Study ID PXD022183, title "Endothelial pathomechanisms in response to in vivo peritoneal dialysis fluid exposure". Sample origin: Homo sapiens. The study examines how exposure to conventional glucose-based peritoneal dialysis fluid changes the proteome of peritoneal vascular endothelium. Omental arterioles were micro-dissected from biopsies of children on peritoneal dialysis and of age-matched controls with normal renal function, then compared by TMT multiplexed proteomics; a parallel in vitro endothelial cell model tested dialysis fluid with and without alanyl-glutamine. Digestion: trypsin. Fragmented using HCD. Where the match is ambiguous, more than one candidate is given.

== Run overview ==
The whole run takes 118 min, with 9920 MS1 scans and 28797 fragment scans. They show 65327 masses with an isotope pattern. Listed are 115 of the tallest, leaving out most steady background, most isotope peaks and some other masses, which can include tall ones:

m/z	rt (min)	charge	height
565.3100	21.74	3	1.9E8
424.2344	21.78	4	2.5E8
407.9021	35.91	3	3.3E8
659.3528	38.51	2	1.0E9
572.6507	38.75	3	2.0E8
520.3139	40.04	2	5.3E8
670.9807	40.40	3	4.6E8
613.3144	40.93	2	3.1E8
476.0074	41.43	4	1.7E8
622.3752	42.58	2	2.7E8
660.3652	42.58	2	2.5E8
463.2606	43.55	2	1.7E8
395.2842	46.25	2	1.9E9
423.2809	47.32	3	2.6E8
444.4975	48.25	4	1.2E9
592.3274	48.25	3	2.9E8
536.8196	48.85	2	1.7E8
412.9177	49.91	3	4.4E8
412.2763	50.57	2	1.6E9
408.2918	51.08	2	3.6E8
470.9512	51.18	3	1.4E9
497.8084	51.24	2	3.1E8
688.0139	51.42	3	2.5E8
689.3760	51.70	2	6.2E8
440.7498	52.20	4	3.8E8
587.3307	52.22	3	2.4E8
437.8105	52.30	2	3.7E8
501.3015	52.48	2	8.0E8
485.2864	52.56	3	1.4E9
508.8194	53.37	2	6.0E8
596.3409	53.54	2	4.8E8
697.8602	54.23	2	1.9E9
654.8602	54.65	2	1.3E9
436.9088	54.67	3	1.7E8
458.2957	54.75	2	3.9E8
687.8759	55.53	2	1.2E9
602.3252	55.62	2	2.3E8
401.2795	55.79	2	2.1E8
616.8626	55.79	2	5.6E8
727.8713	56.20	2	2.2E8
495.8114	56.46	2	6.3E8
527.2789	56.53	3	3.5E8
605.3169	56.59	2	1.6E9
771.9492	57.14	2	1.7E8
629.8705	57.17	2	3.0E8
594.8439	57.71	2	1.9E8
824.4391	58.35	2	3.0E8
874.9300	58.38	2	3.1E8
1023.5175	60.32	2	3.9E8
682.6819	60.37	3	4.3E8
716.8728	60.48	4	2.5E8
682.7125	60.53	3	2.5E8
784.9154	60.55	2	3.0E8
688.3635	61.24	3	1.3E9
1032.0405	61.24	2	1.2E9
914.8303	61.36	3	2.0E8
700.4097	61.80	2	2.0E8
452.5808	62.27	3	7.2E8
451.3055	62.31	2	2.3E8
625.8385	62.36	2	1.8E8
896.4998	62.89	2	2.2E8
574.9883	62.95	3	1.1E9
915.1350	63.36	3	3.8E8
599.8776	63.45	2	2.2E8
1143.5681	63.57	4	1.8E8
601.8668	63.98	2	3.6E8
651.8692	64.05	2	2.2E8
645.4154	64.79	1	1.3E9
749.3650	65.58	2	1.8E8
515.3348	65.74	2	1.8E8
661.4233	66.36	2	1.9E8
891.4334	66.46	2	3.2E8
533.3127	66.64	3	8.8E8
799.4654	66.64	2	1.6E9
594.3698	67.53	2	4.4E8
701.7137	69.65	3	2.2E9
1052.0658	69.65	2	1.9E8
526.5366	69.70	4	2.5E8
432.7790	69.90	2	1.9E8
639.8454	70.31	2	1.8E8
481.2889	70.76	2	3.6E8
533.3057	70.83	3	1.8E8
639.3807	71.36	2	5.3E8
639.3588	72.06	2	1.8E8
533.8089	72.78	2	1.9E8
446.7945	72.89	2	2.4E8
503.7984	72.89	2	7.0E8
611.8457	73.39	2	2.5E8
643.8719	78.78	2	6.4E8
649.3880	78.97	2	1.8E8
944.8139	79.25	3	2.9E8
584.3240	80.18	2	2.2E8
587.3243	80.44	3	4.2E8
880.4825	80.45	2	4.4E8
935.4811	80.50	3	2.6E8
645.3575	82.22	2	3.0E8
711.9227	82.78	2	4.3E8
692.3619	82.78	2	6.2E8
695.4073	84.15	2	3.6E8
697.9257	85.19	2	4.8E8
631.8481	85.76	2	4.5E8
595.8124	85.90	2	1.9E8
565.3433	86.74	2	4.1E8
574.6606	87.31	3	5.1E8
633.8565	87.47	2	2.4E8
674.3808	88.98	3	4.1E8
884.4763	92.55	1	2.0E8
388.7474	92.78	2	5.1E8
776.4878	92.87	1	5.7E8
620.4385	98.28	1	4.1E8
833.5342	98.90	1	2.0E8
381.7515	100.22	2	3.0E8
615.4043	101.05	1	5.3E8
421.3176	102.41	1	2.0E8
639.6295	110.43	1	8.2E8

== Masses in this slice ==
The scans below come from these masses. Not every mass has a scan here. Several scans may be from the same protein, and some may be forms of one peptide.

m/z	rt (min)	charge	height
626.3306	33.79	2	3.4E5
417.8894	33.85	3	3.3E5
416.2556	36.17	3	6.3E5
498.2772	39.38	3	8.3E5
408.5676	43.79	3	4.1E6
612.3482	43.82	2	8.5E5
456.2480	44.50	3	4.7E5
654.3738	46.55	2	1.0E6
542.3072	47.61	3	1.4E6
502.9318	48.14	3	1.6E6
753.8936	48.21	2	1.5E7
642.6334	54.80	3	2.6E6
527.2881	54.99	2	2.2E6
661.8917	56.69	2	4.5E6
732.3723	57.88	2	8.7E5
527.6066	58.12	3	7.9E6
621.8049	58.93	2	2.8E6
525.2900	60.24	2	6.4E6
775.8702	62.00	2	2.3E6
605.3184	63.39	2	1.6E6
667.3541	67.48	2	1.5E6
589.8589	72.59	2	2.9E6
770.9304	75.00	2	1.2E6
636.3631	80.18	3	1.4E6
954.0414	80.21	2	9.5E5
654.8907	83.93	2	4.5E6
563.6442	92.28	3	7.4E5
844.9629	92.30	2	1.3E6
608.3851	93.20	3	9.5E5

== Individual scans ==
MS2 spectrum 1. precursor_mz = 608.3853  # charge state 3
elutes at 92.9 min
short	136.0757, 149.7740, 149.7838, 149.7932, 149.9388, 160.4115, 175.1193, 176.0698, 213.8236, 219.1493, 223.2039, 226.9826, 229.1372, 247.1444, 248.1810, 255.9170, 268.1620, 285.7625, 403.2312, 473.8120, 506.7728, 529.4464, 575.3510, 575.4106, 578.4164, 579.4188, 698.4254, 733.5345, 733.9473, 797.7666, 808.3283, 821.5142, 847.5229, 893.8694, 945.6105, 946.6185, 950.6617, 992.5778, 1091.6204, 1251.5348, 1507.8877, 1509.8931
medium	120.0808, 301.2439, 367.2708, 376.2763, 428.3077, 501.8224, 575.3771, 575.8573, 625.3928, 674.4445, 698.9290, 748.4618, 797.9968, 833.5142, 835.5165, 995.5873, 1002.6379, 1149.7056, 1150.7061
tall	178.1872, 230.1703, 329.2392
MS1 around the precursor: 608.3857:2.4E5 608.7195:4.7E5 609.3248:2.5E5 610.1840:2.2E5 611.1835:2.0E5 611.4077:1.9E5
Assigned peaks:
376.2763  y1+ +K[TMT6plex]
733.5345  y2+ +K[TMT6plex]
367.2708  y2++
945.6105  y4+ +PD
1002.6379  y5+ +G
501.8224  y5++
1149.7056  y6+ +F
575.3510  y6++
698.4254  y8++ +FV
329.2392  b1+ +[TMT6plex]-V
428.3077  b2+ +V
575.3771  b3+ +F
674.4445  b4+ +V
821.5142  b5+ +F
301.2439  a1+
120.0808  Imm-F
230.1703  tag ion
946.6185  y4+ isotope
Leading candidate: [TMT6plex]-VVFVFGPDK[TMT6plex]K[TMT6plex] - 99%
Protein: Peroxiredoxin-6 (PRDX6, P30041)

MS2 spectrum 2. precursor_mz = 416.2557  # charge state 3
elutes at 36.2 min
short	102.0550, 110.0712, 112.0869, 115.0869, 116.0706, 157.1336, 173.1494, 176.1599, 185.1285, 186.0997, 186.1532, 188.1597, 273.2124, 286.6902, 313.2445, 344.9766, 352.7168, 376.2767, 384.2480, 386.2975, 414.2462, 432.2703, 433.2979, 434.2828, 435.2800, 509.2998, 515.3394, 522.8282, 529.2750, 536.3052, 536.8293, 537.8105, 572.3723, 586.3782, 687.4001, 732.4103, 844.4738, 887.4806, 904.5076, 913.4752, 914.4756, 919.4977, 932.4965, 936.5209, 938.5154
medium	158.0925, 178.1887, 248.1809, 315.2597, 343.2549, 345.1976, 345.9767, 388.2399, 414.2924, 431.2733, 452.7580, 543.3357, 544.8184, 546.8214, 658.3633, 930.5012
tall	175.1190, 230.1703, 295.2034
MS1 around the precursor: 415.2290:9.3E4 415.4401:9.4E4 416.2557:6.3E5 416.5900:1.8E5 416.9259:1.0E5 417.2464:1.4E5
Assigned peaks:
175.1190  y1+ +R
295.2034  y3++ +GK[TMT6plex]
352.7168  y4++ +D
904.5076  y6+ +AE
452.7580  y6++
343.2549  b1+ +[TMT6plex]-L
414.2924  b2+ +A
543.3357  b3+ +E
658.3633  b4+ +D
536.8293  b6++ +GK[TMT6plex]
158.0925  y1-NH3+
572.3723  y3-NH3+
286.6902  y3-NH3++
687.4001  y4-NH3+
887.4806  y6-NH3+
315.2597  a1+
386.2975  a2+
515.3394  a3+
102.0550  Imm-E
112.0869  Imm-R-NH3
230.1703  tag ion
Leading candidate: [TMT6plex]-LAEDGK[TMT6plex]R - 95%
Protein: Matrilin-2 (MATN2, O00339)

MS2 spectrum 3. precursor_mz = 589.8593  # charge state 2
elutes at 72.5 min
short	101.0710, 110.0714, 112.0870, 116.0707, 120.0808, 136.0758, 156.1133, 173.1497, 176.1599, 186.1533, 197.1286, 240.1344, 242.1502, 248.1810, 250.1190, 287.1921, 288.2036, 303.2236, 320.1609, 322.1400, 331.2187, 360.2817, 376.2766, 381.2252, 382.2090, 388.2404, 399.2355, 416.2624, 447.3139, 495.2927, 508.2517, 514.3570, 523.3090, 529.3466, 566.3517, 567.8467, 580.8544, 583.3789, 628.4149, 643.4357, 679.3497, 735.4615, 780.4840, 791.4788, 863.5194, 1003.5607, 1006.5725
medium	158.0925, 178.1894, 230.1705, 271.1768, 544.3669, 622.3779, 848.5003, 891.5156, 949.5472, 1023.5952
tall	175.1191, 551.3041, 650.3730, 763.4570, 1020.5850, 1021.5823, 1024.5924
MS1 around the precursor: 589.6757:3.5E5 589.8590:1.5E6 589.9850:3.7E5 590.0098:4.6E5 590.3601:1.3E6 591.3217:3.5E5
Assigned peaks:
175.1191  y1+ +R
288.2036  y2+ +I
416.2624  y3+ +Q
529.3466  y4+ +L
628.4149  y5+ +V
791.4788  y6+ +Y
848.5003  y7+ +G
331.2187  b1+ +[TMT6plex]-T
388.2404  b2+ +G
551.3041  b3+ +Y
650.3730  b4+ +V
763.4570  b5+ +L
891.5156  b6+ +Q
158.0925  y1-NH3+
271.1768  y2-NH3+
399.2355  y3-NH3+
303.2236  a1+
523.3090  a3+
622.3779  a4+
735.4615  a5+
863.5194  a6+
580.8544  precursor-H2O++
242.1502  int. LQ
320.1609  int. GYV
101.0710  Imm-Q
112.0870  Imm-R-NH3
136.0758  Imm-Y
230.1705  tag ion
Leading candidate: [TMT6plex]-TGYVLQIR - 99%
Protein: Pappalysin-1 (PAPPA, Q13219)

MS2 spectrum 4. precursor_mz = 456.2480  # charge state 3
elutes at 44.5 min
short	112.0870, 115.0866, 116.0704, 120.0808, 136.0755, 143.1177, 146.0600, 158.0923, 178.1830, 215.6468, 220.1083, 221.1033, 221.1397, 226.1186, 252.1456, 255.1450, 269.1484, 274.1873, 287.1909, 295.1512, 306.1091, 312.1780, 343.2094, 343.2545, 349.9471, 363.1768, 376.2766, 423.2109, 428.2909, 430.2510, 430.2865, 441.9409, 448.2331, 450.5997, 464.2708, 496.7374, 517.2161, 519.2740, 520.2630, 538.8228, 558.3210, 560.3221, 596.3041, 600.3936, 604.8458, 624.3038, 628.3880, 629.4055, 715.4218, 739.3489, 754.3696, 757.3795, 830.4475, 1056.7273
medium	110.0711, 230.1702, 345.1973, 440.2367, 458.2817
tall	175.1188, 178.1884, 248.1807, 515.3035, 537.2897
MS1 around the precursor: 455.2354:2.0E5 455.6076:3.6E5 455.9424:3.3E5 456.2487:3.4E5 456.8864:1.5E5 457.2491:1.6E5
Assigned peaks:
175.1188  y1+ +R
312.1780  y2+ +H
440.2367  y3+ +Q
537.2897  y4+ +P
269.1484  y4++
739.3489  y6+ +SD
345.1973  b1+ +[TMT6plex]-D
458.2817  b2+ +I
515.3035  b3+ +G
628.3880  b4+ +I
715.4218  b5+ +S
830.4475  b6+ +D
158.0923  y1-NH3+
295.1512  y2-NH3+
423.2109  y3-NH3+
520.2630  y4-NH3+
430.2865  a2+
600.3936  a4+
226.1186  int. PQ
363.1768  int. PQH
110.0711  Imm-H
112.0870  Imm-R-NH3
230.1702  tag ion
Leading candidate: [TMT6plex]-DIGISDPQHR - 99%
Protein: Ankyrin repeat and SAM domain-containing protein 1A (ANKS1A, Q92625)

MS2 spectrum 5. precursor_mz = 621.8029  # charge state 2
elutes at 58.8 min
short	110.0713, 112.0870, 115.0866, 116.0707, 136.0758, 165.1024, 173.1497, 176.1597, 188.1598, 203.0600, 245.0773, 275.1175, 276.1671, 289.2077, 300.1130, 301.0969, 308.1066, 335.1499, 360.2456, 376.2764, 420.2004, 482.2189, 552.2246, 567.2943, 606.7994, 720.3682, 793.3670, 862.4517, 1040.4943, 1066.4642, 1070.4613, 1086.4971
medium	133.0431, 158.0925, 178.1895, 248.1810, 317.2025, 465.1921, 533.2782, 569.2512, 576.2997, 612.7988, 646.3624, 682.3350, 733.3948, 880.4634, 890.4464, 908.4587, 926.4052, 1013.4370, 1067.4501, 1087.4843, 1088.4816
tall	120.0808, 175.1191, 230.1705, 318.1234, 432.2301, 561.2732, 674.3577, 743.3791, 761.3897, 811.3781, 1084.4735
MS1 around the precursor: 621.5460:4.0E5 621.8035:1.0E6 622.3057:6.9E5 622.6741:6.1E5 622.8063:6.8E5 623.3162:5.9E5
Assigned peaks:
175.1191  y1+ +R
335.1499  y2+ +C[Carbamidomethyl]
482.2189  y3+ +F
569.2512  y4+ +S
682.3350  y5+ +L
811.3781  y6+ +E
926.4052  y7+ +D
317.2025  b1+ +[TMT6plex]-S
432.2301  b2+ +D
561.2732  b3+ +E
674.3577  b4+ +L
761.3897  b5+ +S
908.4587  b6+ +F
158.0925  y1-NH3+
318.1234  y2-NH3+
465.1921  y3-NH3+
552.2246  y4-NH3+
793.3670  y6-H2O+
743.3791  b5-H2O+
890.4464  b6-H2O+
289.2077  a1+
533.2782  a3+
646.3624  a4+
733.3948  a5+
880.4634  a6+
612.7988  precursor-H2O++
245.0773  int. DE
308.1066  int. FC[Carbamidomethyl]
112.0870  Imm-R-NH3
120.0808  Imm-F
133.0431  Imm-C(cam)
230.1705  tag ion
Leading candidate: [TMT6plex]-SDELSFC[Carbamidomethyl]R - 99%
Protein: 1-phosphatidylinositol 4,5-bisphosphate phosphodiesterase gamma-2 (PLCG2, P16885)

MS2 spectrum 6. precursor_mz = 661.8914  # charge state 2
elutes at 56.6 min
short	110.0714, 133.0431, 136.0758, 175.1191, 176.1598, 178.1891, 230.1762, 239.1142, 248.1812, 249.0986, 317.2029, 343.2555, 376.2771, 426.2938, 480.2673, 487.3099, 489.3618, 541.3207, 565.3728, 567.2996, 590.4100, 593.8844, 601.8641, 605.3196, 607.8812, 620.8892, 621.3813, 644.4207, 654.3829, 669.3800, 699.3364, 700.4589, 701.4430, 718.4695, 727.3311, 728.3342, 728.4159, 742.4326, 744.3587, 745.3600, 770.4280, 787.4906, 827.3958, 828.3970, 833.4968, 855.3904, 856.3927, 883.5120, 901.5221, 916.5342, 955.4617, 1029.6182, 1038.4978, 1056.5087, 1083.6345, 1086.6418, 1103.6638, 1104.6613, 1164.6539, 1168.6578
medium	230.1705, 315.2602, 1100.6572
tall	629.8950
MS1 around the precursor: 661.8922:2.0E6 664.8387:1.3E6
Assigned peaks:
376.2771  y1+ +K[TMT6plex]
489.3618  y2+ +L
590.4100  y3+ +T
718.4695  y4+ +Q
833.4968  y5+ +D
343.2555  b1+ +[TMT6plex]-I
605.3196  b3+ +M[Oxidation]D
700.4589  y4-H2O+
701.4430  y4-NH3+
916.5342  y6-CH4SO+
426.2938  b2-CH4SO+
541.3207  b3-CH4SO+
669.3800  b4-CH4SO+
770.4280  b5-CH4SO+
883.5120  b6-CH4SO+
315.2602  a1+
629.8950  precursor-CH4SO++
230.1705  tag ion
Leading candidate: [TMT6plex]-IM[Oxidation]DQTLK[TMT6plex] - 99%
Protein: Isoform 3 of Tropomyosin alpha-1 chain (TPM1, P09493-3) (or a close relative)

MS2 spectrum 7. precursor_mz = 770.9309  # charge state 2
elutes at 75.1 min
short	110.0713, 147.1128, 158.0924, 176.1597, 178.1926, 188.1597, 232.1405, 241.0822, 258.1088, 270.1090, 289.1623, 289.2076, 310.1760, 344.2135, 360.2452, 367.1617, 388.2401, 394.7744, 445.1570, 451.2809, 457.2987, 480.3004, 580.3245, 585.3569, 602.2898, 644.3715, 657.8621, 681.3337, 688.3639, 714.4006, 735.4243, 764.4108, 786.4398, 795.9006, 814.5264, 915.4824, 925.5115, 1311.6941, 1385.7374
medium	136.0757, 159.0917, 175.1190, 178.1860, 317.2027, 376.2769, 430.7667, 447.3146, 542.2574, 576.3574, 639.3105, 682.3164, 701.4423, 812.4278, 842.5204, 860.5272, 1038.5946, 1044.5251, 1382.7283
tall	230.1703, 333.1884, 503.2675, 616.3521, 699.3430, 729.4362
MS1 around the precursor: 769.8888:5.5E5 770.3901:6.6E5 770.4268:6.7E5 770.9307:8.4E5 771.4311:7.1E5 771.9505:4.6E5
Assigned peaks:
175.1190  y1+ +R
232.1405  y2+ +G
333.1884  y3+ +T
602.2898  y6+ +PGD
699.3430  y7+ +P
812.4278  y8+ +L
925.5115  y9+ +L
1038.5946  y10+ +L
317.2027  b1+ +[TMT6plex]-S
388.2401  b2+ +A
503.2675  b3+ +D
616.3521  b4+ +L
729.4362  b5+ +L
842.5204  b6+ +L
158.0924  y1-NH3+
681.3337  y7-H2O+
682.3164  y7-NH3+
289.2076  a1+
360.2452  a2+
701.4423  a5+
814.5264  a6+
270.1090  int. PGD
367.1617  int. PPGD
230.1703  tag ion
Leading candidate: [TMT6plex]-SADLLLPPGDTGR - 99%
Protein: Ankyrin repeat and SAM domain-containing protein 1A (ANKS1A, Q92625)

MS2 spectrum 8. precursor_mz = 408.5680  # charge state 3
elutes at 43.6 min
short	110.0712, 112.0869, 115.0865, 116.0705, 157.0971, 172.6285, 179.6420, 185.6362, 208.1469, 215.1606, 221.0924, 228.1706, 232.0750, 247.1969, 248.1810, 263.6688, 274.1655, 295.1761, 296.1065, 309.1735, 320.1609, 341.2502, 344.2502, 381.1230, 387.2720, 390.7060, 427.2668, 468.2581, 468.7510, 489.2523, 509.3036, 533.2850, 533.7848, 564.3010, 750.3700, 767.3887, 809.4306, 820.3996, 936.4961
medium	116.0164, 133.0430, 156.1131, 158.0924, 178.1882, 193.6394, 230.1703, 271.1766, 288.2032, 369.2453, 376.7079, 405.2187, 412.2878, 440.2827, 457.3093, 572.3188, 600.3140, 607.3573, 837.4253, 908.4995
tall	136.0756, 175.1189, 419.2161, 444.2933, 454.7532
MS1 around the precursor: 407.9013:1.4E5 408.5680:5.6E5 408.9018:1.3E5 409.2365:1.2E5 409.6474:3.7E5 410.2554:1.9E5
Assigned peaks:
175.1189  y1+ +R
288.2032  y2+ +L
387.2720  y3+ +V
444.2933  y4+ +G
607.3573  y5+ +Y
767.3887  y6+ +C[Carbamidomethyl]
193.6394  b1++ +[TMT6plex]-R
457.3093  b2+ +A
309.1735  b3++ +C[Carbamidomethyl]
390.7060  b4++ +Y
837.4253  b5+ +G
419.2161  b5++
936.4961  b6+ +V
468.7510  b6++
158.0924  y1-NH3+
271.1766  y2-NH3+
427.2668  y4-NH3+
440.2827  b2-NH3+
600.3140  b3-NH3+
820.3996  b5-NH3+
809.4306  a5+
908.4995  a6+
157.0971  int. GV
221.0924  int. YG
232.0750  int. AC[Carbamidomethyl]
320.1609  int. YGV
381.1230  int. C[Carbamidomethyl]YG
112.0869  Imm-R-NH3
133.0430  Imm-C(cam)
136.0756  Imm-Y
230.1703  tag ion
Leading candidate: [TMT6plex]-RAC[Carbamidomethyl]YGVLR - 99%
Protein: Small ribosomal subunit protein uS3 (RPS3, P23396)

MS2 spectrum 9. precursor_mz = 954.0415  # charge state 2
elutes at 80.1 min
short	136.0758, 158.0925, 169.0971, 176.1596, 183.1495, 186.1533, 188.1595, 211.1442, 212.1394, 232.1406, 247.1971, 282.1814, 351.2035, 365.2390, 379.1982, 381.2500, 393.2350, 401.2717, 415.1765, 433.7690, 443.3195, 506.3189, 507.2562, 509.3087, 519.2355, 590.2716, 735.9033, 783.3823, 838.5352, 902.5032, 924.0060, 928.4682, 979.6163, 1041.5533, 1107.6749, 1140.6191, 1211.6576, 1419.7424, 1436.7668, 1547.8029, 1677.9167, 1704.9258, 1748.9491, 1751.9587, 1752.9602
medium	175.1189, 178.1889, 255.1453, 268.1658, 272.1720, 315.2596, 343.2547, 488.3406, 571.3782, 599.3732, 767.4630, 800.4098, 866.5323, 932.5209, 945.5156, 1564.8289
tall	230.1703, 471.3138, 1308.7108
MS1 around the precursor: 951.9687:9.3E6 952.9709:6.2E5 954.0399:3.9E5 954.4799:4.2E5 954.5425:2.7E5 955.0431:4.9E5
Assigned peaks:
175.1189  y1+ +R
272.1720  y2+ +P
519.2355  y4+ +SC[Carbamidomethyl]
590.2716  y5+ +A
800.4098  y7+ +PL
928.4682  y8+ +Q
1041.5533  y9+ +L
1140.6191  y10+ +V
1211.6576  y11+ +A
1308.7108  y12+ +P
1436.7668  y13+ +Q
1564.8289  y14+ +Q
343.2547  b1+ +[TMT6plex]-L
471.3138  b2+ +Q
599.3732  b3+ +Q
767.4630  b5+ +PA
866.5323  b6+ +V
979.6163  b7+ +L
1107.6749  b8+ +Q
158.0925  y1-NH3+
255.1453  y2-NH3+
415.1765  y3-NH3+
783.3823  y7-NH3+
1419.7424  y13-NH3+
1547.8029  y14-NH3+
315.2596  a1+
443.3195  a2+
571.3782  a3+
838.5352  a6+
169.0971  int. PA
183.1495  int. PL-CO
211.1442  int. PL
268.1658  int. PAV
282.1814  int. PLA
381.2500  int. PAVL
509.3087  int. PAVLQ
230.1703  tag ion
Leading candidate: [TMT6plex]-LQQPAVLQPLASC[Carbamidomethyl]PR - 99%
Protein: Geranylgeranyl transferase type-2 subunit alpha (RABGGTA, Q92696)

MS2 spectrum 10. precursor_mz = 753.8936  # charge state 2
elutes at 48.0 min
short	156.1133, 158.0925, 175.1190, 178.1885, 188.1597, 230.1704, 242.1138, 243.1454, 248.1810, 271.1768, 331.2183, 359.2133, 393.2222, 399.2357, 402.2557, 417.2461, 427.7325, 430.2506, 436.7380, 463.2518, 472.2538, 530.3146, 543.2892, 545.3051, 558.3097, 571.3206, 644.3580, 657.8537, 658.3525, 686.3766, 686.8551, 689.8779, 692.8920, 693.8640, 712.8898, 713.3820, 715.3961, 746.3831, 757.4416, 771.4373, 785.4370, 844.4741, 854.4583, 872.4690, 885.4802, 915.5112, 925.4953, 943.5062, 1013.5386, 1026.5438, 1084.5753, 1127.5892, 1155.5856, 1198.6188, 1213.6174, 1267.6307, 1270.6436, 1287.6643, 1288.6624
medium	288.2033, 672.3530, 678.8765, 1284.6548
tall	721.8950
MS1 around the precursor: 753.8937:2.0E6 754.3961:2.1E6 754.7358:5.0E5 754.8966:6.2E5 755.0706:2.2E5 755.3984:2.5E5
Assigned peaks:
175.1190  y1+ +R
288.2033  y2+ +I
417.2461  y3+ +E
359.2133  b1+ +[TMT6plex]-E
430.2506  b2+ +A
558.3097  b3+ +Q
672.3530  b4+ +N
785.4370  b5+ +L
872.4690  b6+ +S
943.5062  b7+ +A
158.0925  y1-NH3+
271.1768  y2-NH3+
399.2357  y3-H2O+
571.3206  y5-CH4SO+
658.3525  y6-CH4SO+
771.4373  y7-CH4SO+
885.4802  y8-CH4SO+
1013.5386  y9-CH4SO+
1084.5753  y10-CH4SO+
854.4583  b6-H2O+
925.4953  b7-H2O+
1026.5438  b8-CH4SO+
1155.5856  b9-CH4SO+
331.2183  a1+
402.2557  a2+
530.3146  a3+
644.3580  a4+
757.4416  a5+
844.4741  a6+
915.5112  a7+
721.8950  precursor-CH4SO++
230.1704  tag ion
Leading candidate: [TMT6plex]-EAQNLSAM[Oxidation]EIR - 99%
Protein: Isoleucine--tRNA ligase, mitochondrial (IARS2, Q9NSE4)

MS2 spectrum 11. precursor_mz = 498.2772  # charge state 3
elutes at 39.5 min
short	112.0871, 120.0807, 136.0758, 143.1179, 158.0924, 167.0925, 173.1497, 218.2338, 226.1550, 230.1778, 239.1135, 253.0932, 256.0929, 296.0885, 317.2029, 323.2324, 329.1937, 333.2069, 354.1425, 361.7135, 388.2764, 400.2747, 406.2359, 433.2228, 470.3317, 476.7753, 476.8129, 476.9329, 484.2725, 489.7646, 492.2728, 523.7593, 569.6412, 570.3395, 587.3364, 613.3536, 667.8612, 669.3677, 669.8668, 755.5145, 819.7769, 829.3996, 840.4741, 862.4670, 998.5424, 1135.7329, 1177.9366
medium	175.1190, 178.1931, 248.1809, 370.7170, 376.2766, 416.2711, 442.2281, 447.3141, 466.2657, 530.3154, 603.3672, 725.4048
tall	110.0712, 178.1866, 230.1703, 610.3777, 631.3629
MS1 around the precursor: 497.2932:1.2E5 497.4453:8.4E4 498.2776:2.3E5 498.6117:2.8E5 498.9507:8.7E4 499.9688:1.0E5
Assigned peaks:
376.2766  y1+ +K[TMT6plex]
447.3141  y2+ +A
610.3777  y3+ +Y
725.4048  y4+ +D
862.4670  y5+ +H
317.2029  b1+ +[TMT6plex]-S
416.2711  b2+ +V
530.3154  b3+ +N
631.3629  b4+ +T
442.2281  b6++ +HD
523.7593  b7++ +Y
613.3536  b4-H2O+
433.2228  b6-H2O++
388.2764  a2+
603.3672  a4+
492.2728  precursor-H2O+++
239.1135  int. TH
253.0932  int. HD
354.1425  int. THD
110.0712  Imm-H
136.0758  Imm-Y
230.1703  tag ion
Leading candidate: [TMT6plex]-SVNTHDYAK[TMT6plex] - 99%
Protein: Matrilin-2 (MATN2, O00339)

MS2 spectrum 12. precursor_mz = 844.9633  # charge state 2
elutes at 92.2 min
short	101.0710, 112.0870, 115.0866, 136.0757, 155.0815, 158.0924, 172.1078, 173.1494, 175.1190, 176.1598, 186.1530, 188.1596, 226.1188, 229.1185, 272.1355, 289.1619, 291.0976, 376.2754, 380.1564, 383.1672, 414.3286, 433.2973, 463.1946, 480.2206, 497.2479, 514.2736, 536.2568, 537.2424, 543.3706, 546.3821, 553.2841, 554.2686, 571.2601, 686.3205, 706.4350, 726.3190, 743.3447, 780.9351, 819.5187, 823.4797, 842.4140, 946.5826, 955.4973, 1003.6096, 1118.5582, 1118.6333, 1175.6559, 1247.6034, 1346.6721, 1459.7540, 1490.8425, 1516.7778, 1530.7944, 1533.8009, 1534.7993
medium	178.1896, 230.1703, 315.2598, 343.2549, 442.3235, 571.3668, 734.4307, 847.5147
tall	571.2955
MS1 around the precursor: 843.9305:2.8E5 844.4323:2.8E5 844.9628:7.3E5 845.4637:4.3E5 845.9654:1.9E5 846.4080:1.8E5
Assigned peaks:
175.1190  y1+ +R
289.1619  y2+ +N
514.2736  y4+ +PQ
571.2955  y5+ +G
686.3205  y6+ +D
743.3447  y7+ +G
842.4140  y8+ +V
955.4973  y9+ +L
1118.5582  y10+ +Y
1247.6034  y11+ +E
1346.6721  y12+ +V
343.2549  b1+ +[TMT6plex]-I
442.3235  b2+ +V
571.3668  b3+ +E
734.4307  b4+ +Y
847.5147  b5+ +L
946.5826  b6+ +V
1003.6096  b7+ +G
1118.6333  b8+ +D
1175.6559  b9+ +G
158.0924  y1-NH3+
272.1355  y2-NH3+
497.2479  y4-NH3+
554.2686  y5-NH3+
726.3190  y7-NH3+
315.2598  a1+
414.3286  a2+
543.3706  a3+
706.4350  a4+
819.5187  a5+
155.0815  int. GP
226.1188  int. PQ
229.1185  int. VE
101.0710  Imm-Q
112.0870  Imm-R-NH3
136.0757  Imm-Y
230.1703  tag ion
Leading candidate: [TMT6plex]-IVEYLVGDGPQNR - 99%
Protein: Endoplasmic reticulum junction formation protein lunapark (LNPK, Q9C0E8)

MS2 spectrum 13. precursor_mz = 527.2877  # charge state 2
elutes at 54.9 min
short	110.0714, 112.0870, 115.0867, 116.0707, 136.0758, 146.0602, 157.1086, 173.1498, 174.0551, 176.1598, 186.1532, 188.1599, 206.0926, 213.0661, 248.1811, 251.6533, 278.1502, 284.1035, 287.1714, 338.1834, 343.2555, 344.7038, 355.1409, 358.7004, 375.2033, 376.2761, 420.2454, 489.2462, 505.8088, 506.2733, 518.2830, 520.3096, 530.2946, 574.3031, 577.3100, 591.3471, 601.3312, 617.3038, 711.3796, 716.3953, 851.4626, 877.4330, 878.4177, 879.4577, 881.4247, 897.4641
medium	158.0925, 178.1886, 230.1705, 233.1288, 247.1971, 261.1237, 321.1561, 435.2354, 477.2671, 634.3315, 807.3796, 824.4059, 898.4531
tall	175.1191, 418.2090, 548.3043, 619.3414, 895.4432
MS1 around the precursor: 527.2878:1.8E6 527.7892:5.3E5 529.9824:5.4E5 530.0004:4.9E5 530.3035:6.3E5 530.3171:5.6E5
Assigned peaks:
175.1191  y1+ +R
338.1834  y2+ +Y
435.2354  y3+ +P
506.2733  y4+ +A
577.3100  y5+ +A
634.3315  y6+ +G
420.2454  b1+ +[TMT6plex]-W[Trp->Kynurenin]
477.2671  b2+ +G
548.3043  b3+ +A
619.3414  b4+ +A
716.3953  b5+ +P
879.4577  b6+ +Y
157.1086  y1-H2O+
158.0925  y1-NH3+
321.1561  y2-NH3+
418.2090  y3-NH3+
489.2462  y4-NH3+
617.3038  y6-NH3+
530.2946  b3-H2O+
601.3312  b4-H2O+
520.3096  a3+
591.3471  a4+
851.4626  a6+
518.2830  precursor-H2O++
233.1288  int. PY-CO
261.1237  int. PY
112.0870  Imm-R-NH3
136.0758  Imm-Y
230.1705  tag ion
Leading candidate: [TMT6plex]-W[Trp->Kynurenin]GAAPYR - 90%
Protein: N-acetylmuramoyl-L-alanine amidase (PGLYRP2, Q96PD5)

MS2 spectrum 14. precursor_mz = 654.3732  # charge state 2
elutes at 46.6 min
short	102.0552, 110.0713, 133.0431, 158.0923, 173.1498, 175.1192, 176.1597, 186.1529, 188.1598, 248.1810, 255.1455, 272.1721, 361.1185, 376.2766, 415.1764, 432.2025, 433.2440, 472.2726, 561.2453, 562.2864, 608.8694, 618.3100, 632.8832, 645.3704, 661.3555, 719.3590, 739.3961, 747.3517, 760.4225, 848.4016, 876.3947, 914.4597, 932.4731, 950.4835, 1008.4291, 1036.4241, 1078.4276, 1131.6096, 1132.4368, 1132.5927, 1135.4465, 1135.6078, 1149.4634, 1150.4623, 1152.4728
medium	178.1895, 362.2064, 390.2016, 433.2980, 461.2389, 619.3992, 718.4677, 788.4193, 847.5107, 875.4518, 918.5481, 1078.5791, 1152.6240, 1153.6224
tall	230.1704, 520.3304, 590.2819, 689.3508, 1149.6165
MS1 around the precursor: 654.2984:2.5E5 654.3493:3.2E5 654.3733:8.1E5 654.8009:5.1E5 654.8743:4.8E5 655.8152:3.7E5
Assigned peaks:
376.2766  y1+ +K[TMT6plex]
433.2980  y2+ +G
520.3304  y3+ +S
619.3992  y4+ +V
718.4677  y5+ +V
847.5107  y6+ +E
918.5481  y7+ +A
390.2016  b1+ +[TMT6plex]-C[Carbamidomethyl]
461.2389  b2+ +A
590.2819  b3+ +E
689.3508  b4+ +V
788.4193  b5+ +V
875.4518  b6+ +S
932.4731  b7+ +G
914.4597  b7-H2O+
362.2064  a1+
433.2440  a2+
562.2864  a3+
661.3555  a4+
760.4225  a5+
645.3704  precursor-H2O++
102.0552  Imm-E
133.0431  Imm-C(cam)
230.1704  tag ion
Leading candidate: [TMT6plex]-C[Carbamidomethyl]AEVVSGK[TMT6plex] - 99%
Protein: Isoleucine--tRNA ligase, mitochondrial (IARS2, Q9NSE4)

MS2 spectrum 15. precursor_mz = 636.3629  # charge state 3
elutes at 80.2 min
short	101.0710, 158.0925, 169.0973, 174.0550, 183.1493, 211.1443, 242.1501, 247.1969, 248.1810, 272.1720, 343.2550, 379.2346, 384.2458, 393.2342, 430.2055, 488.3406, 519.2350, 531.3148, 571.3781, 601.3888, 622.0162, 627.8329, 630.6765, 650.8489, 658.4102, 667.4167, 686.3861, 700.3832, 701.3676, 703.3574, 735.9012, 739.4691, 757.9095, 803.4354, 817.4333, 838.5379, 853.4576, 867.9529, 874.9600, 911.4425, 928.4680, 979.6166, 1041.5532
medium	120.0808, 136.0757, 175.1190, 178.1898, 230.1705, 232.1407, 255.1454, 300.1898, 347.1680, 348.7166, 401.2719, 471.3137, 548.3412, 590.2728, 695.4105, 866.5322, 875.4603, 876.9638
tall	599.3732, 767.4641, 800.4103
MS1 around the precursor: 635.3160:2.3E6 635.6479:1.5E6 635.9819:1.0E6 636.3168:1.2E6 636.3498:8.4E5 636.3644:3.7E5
The same neutral mass as scan 9, at another charge and at about the same time. The peaks in common include scan 9's b7+, y1+, y2+, y4+, y5+, y7+, y8+ and y9+.
Assigned peaks:
175.1190  y1+ +R
272.1720  y2+ +P
519.2350  y4+ +SC[Carbamidomethyl]
590.2728  y5+ +A
703.3574  y6+ +L
800.4103  y7+ +P
928.4680  y8+ +Q
1041.5532  y9+ +L
343.2550  b1+ +[TMT6plex]-L
471.3137  b2+ +Q
599.3732  b3+ +Q
767.4641  b5+ +PA
866.5322  b6+ +V
979.6166  b7+ +L
158.0925  y1-NH3+
255.1454  y2-NH3+
911.4425  y8-NH3+
571.3781  a3+
739.4691  a5+
838.5379  a6+
169.0973  int. PA
183.1493  int. PL-CO
211.1443  int. PL
242.1501  int. LQ
101.0710  Imm-Q
230.1705  tag ion
Leading candidate: [TMT6plex]-LQQPAVLQPLASC[Carbamidomethyl]PR - 99%
Protein: Geranylgeranyl transferase type-2 subunit alpha (RABGGTA, Q92696)

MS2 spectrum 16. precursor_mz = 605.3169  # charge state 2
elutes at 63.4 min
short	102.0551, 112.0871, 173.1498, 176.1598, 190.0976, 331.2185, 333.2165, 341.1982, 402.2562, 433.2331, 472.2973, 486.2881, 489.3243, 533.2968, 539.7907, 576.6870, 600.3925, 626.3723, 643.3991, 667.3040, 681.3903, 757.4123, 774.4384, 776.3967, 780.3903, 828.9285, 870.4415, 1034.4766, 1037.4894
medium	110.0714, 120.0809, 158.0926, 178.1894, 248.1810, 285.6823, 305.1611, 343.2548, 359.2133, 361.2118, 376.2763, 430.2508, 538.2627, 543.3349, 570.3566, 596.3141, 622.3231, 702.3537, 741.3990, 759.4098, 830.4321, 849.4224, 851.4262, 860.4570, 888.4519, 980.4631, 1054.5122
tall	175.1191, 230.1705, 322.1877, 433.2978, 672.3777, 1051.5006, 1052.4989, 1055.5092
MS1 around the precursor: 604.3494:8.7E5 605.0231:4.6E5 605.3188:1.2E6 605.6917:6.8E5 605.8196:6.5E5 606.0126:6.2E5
Assigned peaks:
175.1191  y1+ +R
322.1877  y2+ +F
538.2627  y4+ +SE
667.3040  y5+ +E
780.3903  y6+ +L
851.4262  y7+ +A
359.2133  b1+ +[TMT6plex]-E
430.2508  b2+ +A
543.3349  b3+ +L
672.3777  b4+ +E
759.4098  b5+ +S
888.4519  b6+ +E
158.0926  y1-NH3+
305.1611  y2-NH3+
741.3990  b5-H2O+
870.4415  b6-H2O+
331.2185  a1+
402.2562  a2+
860.4570  a6+
596.3141  precursor-H2O++
102.0551  Imm-E
112.0871  Imm-R-NH3
120.0809  Imm-F
230.1705  tag ion
Leading candidate: [TMT6plex]-EALESEFR - 99%
Protein: Exocyst complex component 7 (EXOC7, Q9UPT5)

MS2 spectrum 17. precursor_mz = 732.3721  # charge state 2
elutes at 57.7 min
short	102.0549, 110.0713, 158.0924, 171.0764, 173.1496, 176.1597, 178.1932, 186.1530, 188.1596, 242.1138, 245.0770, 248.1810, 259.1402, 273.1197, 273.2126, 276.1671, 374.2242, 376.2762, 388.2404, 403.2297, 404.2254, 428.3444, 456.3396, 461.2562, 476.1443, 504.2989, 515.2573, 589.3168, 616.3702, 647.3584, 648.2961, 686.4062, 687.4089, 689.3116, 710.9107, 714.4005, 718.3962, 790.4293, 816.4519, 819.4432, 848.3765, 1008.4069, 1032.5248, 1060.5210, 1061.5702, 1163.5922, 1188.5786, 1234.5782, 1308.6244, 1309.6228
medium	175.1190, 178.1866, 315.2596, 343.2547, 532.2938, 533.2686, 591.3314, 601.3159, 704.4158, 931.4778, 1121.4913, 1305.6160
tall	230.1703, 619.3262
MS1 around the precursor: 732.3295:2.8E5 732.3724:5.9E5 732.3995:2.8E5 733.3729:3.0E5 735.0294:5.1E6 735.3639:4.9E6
Assigned peaks:
175.1190  y1+ +R
276.1671  y2+ +T
404.2254  y3+ +Q
533.2686  y4+ +E
648.2961  y5+ +D
848.3765  y7+ +AE
1008.4069  y8+ +C[Carbamidomethyl]
1121.4913  y9+ +L
343.2547  b1+ +[TMT6plex]-L
456.3396  b2+ +L
616.3702  b3+ +C[Carbamidomethyl]
687.4089  b4+ +A
816.4519  b5+ +E
931.4778  b6+ +D
1060.5210  b7+ +E
1188.5786  b8+ +Q
158.0924  y1-NH3+
259.1402  y2-NH3+
515.2573  y4-H2O+
315.2596  a1+
428.3444  a2+
1032.5248  a7+
476.1443  int. C[Carbamidomethyl]AED
102.0549  Imm-E
230.1703  tag ion
Leading candidate: [TMT6plex]-LLC[Carbamidomethyl]AEDEQTR - 99%
Protein: Growth factor receptor-bound protein 10 (GRB10, Q13322)
Likely interfering peptide: [TMT6plex]-ASATSATLELDR/2 at m/z 732.40, with b2+ 388.2404, y3+ 403.2297, b5+ 647.3584, b6+ 718.3962, b7+ 819.4432, b9+ 1061.5702, y11+ 1163.5922

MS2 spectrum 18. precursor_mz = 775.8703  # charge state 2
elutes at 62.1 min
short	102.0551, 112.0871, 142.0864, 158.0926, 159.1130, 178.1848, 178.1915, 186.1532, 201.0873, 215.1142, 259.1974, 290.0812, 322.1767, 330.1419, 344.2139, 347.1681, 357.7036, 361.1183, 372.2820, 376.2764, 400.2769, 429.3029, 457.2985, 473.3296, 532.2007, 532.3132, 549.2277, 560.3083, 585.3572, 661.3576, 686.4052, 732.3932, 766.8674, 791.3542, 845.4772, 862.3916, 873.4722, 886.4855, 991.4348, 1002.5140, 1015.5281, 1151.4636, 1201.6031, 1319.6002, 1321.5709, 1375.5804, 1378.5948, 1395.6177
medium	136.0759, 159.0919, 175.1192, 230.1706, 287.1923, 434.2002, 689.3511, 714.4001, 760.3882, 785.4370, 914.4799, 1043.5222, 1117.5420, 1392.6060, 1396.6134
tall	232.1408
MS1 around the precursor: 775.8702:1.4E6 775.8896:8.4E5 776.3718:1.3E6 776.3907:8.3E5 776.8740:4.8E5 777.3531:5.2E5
Assigned peaks:
175.1192  y1+ +R
232.1408  y2+ +G
347.1681  y3+ +D
434.2002  y4+ +S
549.2277  y5+ +D
791.3542  y7+ +LE
862.3916  y8+ +A
991.4348  y9+ +E
1151.4636  y10+ +C[Carbamidomethyl]
287.1923  b1+ +[TMT6plex]-G
400.2769  b2+ +I
560.3083  b3+ +C[Carbamidomethyl]
689.3511  b4+ +E
760.3882  b5+ +A
873.4722  b6+ +L
1002.5140  b7+ +E
1117.5420  b8+ +D
1319.6002  b10+ +SD
158.0926  y1-NH3+
215.1142  y2-NH3+
330.1419  y3-NH3+
532.2007  y5-NH3+
259.1974  a1+
372.2820  a2+
532.3132  a3+
661.3576  a4+
732.3932  a5+
845.4772  a6+
766.8674  precursor-H2O++
201.0873  int. EA
290.0812  int. C[Carbamidomethyl]E
361.1183  int. C[Carbamidomethyl]EA
102.0551  Imm-E
112.0871  Imm-R-NH3
230.1706  tag ion
Leading candidate: [TMT6plex]-GIC[Carbamidomethyl]EALEDSDGR - 99%
Protein: Matrilin-2 (MATN2, O00339)

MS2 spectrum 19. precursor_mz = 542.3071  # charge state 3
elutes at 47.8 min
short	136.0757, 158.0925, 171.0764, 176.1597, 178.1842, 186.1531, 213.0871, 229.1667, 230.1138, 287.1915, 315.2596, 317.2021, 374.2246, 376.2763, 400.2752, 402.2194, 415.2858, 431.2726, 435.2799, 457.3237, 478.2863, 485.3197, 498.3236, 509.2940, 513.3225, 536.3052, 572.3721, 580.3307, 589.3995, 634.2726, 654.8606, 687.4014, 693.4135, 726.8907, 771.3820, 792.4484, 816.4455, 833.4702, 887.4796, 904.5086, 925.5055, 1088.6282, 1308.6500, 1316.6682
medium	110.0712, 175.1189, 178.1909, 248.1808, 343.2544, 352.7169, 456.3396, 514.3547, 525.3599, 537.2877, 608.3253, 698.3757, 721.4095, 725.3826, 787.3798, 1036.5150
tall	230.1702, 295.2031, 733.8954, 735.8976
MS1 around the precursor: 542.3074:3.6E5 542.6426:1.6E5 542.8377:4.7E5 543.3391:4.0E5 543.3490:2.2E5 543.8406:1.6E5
Compared with scan 2, this peptide measures about 378.15 Da heavier. Shared peaks include scan 2's y1+, y3++, y4++ and y6+. Moved by the same mass: scan 2's b1+ to 721.4095 (b5+ here), b2+ to 792.4484 (b6+ here), b4+ to 1036.5150 (b8+ here).
Assigned peaks:
175.1189  y1+ +R
589.3995  y3+ +GK[TMT6plex]
295.2031  y3++
352.7169  y4++ +D
833.4702  y5+ +E
904.5086  y6+ +A
509.2940  y7++ +L
1088.6282  y8+ +A
654.8606  y10++ +GY
317.2021  b1+ +[TMT6plex]-S
374.2246  b2+ +G
537.2877  b3+ +Y
608.3253  b4+ +A
721.4095  b5+ +L
792.4484  b6+ +A
1036.5150  b8+ +ED
158.0925  y1-NH3+
572.3721  y3-NH3+
687.4014  y4-NH3+
816.4455  y5-NH3+
887.4796  y6-NH3+
580.3307  a4+
693.4135  a5+
536.3052  precursor-H2O+++
415.2858  int. GK[TMT6plex]
136.0757  Imm-Y
230.1702  tag ion
Leading candidate: [TMT6plex]-SGYALAEDGK[TMT6plex]R - 99%
Protein: Matrilin-2 (MATN2, O00339)

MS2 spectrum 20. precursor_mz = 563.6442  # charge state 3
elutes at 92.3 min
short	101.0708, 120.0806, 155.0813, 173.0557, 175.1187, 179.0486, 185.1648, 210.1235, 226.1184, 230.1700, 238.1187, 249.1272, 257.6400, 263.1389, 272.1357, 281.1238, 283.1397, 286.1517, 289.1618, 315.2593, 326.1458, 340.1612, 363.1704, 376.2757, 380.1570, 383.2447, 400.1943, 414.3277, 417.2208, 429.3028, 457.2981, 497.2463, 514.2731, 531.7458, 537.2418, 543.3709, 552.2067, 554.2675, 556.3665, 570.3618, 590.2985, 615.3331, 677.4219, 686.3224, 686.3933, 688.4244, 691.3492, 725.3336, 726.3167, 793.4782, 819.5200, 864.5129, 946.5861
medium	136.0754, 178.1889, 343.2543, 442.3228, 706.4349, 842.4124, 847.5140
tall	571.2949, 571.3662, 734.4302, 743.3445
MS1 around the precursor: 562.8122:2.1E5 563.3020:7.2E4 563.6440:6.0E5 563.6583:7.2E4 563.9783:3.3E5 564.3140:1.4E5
The same neutral mass as scan 12, at another charge and at about the same time. Shared peaks include that scan's b6+, y1+, y2+, y4+, y5+, y6+, y7+ and y8+.
Assigned peaks:
175.1187  y1+ +R
289.1618  y2+ +N
417.2208  y3+ +Q
514.2731  y4+ +P
257.6400  y4++
571.2949  y5+ +G
286.1517  y5++
686.3224  y6+ +D
743.3445  y7+ +G
842.4124  y8+ +V
343.2543  b1+ +[TMT6plex]-I
442.3228  b2+ +V
571.3662  b3+ +E
734.4302  b4+ +Y
847.5140  b5+ +L
946.5861  b6+ +V
272.1357  y2-NH3+
400.1943  y3-NH3+
497.2463  y4-NH3+
249.1272  y4-NH3++
554.2675  y5-NH3+
725.3336  y7-H2O+
726.3167  y7-NH3+
363.1704  y7-H2O++
315.2593  a1+
414.3277  a2+
543.3709  a3+
706.4349  a4+
819.5200  a5+
155.0813  int. GP
173.0557  int. GD
226.1184  int. PQ
283.1397  int. GPQ
340.1612  int. PQN
101.0708  Imm-Q
136.0754  Imm-Y
230.1700  tag ion
Leading candidate: [TMT6plex]-IVEYLVGDGPQNR - 99%
Protein: Endoplasmic reticulum junction formation protein lunapark (LNPK, Q9C0E8)

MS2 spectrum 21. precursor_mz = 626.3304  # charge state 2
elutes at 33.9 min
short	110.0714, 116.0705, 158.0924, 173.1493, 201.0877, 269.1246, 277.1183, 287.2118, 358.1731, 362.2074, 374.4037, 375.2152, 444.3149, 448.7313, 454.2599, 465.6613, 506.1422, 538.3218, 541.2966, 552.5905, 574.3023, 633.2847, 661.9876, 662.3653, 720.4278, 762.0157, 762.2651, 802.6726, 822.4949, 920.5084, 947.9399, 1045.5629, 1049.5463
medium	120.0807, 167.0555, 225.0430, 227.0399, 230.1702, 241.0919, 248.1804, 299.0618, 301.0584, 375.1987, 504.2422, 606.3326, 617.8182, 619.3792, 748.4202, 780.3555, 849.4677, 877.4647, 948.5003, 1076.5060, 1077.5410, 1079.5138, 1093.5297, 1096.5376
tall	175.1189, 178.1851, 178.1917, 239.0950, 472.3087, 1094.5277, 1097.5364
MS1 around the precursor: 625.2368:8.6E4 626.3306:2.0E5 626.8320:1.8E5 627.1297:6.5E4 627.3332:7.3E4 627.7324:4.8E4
Assigned peaks:
175.1189  y1+ +R
375.1987  y3+ +AE
504.2422  y4+ +E
633.2847  y5+ +E
780.3555  y6+ +F
472.3087  b2+ +NK[TMT6plex]
619.3792  b3+ +F
748.4202  b4+ +E
877.4647  b5+ +E
948.5003  b6+ +A
1077.5410  b7+ +E
158.0924  y1-NH3+
358.1731  y3-NH3+
444.3149  a2+
720.4278  a4+
849.4677  a5+
920.5084  a6+
1049.5463  a7+
617.8182  precursor-NH3++
120.0807  Imm-F
230.1702  tag ion
Leading candidate: NK[TMT6plex]FEEAER - 99%
Protein: Glucosidase 2 subunit beta (PRKCSH, P14314)

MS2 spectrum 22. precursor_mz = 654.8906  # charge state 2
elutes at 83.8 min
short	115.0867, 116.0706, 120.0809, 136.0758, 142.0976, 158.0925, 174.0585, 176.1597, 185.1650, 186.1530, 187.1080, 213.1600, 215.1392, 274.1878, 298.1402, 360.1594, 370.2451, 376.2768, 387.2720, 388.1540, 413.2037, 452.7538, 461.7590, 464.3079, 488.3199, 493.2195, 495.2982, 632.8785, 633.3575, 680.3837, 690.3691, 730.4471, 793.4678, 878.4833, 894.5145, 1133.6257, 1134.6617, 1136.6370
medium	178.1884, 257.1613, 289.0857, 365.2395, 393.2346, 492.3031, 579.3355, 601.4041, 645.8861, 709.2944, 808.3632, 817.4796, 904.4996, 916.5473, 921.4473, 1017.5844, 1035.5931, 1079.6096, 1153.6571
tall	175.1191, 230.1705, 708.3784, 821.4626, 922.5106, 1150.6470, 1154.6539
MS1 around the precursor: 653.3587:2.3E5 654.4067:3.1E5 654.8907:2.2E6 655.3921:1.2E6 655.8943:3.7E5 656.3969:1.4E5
Assigned peaks:
175.1191  y1+ +R
274.1878  y2+ +V
387.2720  y3+ +L
488.3199  y4+ +T
601.4041  y5+ +L
730.4471  y6+ +E
817.4796  y7+ +S
916.5473  y8+ +V
393.2346  b1+ +[TMT6plex]-Y
492.3031  b2+ +V
579.3355  b3+ +S
708.3784  b4+ +E
821.4626  b5+ +L
922.5106  b6+ +T
1035.5931  b7+ +L
1134.6617  b8+ +V
158.0925  y1-NH3+
257.1613  y2-NH3+
370.2451  y3-NH3+
690.3691  b4-H2O+
904.4996  b6-H2O+
1017.5844  b7-H2O+
365.2395  a1+
464.3079  a2+
680.3837  a4+
793.4678  a5+
894.5145  a6+
645.8861  precursor-H2O++
185.1650  int. LV-CO
187.1080  int. VS
213.1600  int. LV
215.1392  int. LT
136.0758  Imm-Y
230.1705  tag ion
Leading candidate: [TMT6plex]-YVSELTLVR - 99%
Protein: Platelet-derived growth factor receptor beta (PDGFRB, P09619)

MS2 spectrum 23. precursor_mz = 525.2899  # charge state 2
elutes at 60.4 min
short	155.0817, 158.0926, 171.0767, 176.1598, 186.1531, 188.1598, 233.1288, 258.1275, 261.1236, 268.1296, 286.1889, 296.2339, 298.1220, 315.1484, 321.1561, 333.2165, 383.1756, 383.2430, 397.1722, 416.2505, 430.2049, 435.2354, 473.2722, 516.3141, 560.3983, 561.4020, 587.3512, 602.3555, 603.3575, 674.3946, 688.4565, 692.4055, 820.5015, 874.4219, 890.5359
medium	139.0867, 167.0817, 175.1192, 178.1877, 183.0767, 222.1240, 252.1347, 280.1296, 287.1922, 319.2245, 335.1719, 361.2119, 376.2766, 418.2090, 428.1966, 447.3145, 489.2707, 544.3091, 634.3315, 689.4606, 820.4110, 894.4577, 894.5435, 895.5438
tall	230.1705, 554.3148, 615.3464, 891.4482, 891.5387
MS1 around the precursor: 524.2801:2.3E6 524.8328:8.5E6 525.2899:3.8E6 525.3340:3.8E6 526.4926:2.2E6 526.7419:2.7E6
Relative to scan 13, the neutral mass is about 4.00 Da lighter. The peaks in common include that scan's y1+, y3+ and y6+. Shifted by that mass: scan 13's b1+ to 416.2505, b2+ to 473.2722, b3+ to 544.3091, b4+ to 615.3464.
Assigned peaks:
175.1192  y1+ +R
435.2354  y3+ +PY
634.3315  y6+ +GAA
416.2505  b1+ +[TMT6plex]-W
473.2722  b2+ +G
544.3091  b3+ +A
615.3464  b4+ +A
158.0926  y1-NH3+
321.1561  y2-NH3+
418.2090  y3-NH3+
516.3141  a3+
587.3512  a4+
230.1705  tag ion
Leading candidate: [TMT6plex]-WGAAPYR - 95%
Protein: N-acetylmuramoyl-L-alanine amidase (PGLYRP2, Q96PD5)

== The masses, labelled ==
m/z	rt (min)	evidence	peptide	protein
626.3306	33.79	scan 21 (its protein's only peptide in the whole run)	NK[TMT6plex]FEEAER	PRKCSH (rests on one peptide)
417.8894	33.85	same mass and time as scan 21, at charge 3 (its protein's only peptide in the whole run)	NK[TMT6plex]FEEAER	PRKCSH (rests on one peptide)
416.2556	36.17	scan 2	[TMT6plex]-LAEDGK[TMT6plex]R	MATN2
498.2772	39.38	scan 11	[TMT6plex]-SVNTHDYAK[TMT6plex]	MATN2
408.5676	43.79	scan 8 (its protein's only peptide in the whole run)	[TMT6plex]-RAC[Carbamidomethyl]YGVLR	RPS3 (rests on one peptide)
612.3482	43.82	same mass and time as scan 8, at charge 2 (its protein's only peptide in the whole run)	[TMT6plex]-RAC[Carbamidomethyl]YGVLR	RPS3 (rests on one peptide)
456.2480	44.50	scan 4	[TMT6plex]-DIGISDPQHR	ANKS1A
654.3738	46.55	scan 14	[TMT6plex]-C[Carbamidomethyl]AEVVSGK[TMT6plex]	IARS2
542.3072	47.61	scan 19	[TMT6plex]-SGYALAEDGK[TMT6plex]R	MATN2
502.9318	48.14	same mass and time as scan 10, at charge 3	[TMT6plex]-EAQNLSAM[Oxidation]EIR	IARS2
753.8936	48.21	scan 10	[TMT6plex]-EAQNLSAM[Oxidation]EIR	IARS2
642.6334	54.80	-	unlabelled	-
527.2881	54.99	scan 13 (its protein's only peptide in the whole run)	[TMT6plex]-W[Trp->Kynurenin]GAAPYR	PGLYRP2 (rests on one peptide)
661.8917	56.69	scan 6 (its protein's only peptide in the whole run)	[TMT6plex]-IM[Oxidation]DQTLK[TMT6plex]	TPM1 (or a close relative) (rests on one peptide)
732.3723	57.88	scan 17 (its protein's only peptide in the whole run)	[TMT6plex]-LLC[Carbamidomethyl]AEDEQTR	GRB10 (rests on one peptide)
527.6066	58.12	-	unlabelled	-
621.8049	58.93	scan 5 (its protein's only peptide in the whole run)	[TMT6plex]-SDELSFC[Carbamidomethyl]R	PLCG2 (rests on one peptide)
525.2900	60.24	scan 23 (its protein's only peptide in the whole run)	[TMT6plex]-WGAAPYR	PGLYRP2 (rests on one peptide)
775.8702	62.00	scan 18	[TMT6plex]-GIC[Carbamidomethyl]EALEDSDGR	MATN2
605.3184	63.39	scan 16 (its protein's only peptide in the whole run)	[TMT6plex]-EALESEFR	EXOC7 (rests on one peptide)
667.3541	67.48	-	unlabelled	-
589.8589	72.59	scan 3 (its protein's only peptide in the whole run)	[TMT6plex]-TGYVLQIR	PAPPA (rests on one peptide)
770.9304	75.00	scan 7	[TMT6plex]-SADLLLPPGDTGR	ANKS1A
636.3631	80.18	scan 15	[TMT6plex]-LQQPAVLQPLASC[Carbamidomethyl]PR	RABGGTA
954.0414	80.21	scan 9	[TMT6plex]-LQQPAVLQPLASC[Carbamidomethyl]PR	RABGGTA
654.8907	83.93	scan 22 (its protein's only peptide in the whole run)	[TMT6plex]-YVSELTLVR	PDGFRB (rests on one peptide)
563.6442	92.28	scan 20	[TMT6plex]-IVEYLVGDGPQNR	LNPK
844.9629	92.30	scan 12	[TMT6plex]-IVEYLVGDGPQNR	LNPK
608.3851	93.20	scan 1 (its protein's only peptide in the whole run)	[TMT6plex]-VVFVFGPDK[TMT6plex]K[TMT6plex]	PRDX6 (rests on one peptide)

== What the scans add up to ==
- Scans 2, 11, 18 and 19: 4 peptides of Matrilin-2 (MATN2, O00339). These scans cover residues 67-75, 307-317 and 833-844 of its 956 residues.
- Scans 4 and 7: 2 peptides of Ankyrin repeat and SAM domain-containing protein 1A (ANKS1A, Q92625). These scans cover residues 740-749 and 870-882 of its 1134 residues.
- Scans 10 and 14: 2 peptides of Isoleucine--tRNA ligase, mitochondrial (IARS2, Q9NSE4). These scans cover residues 171-181 and 1005-1012 of its 1012 residues.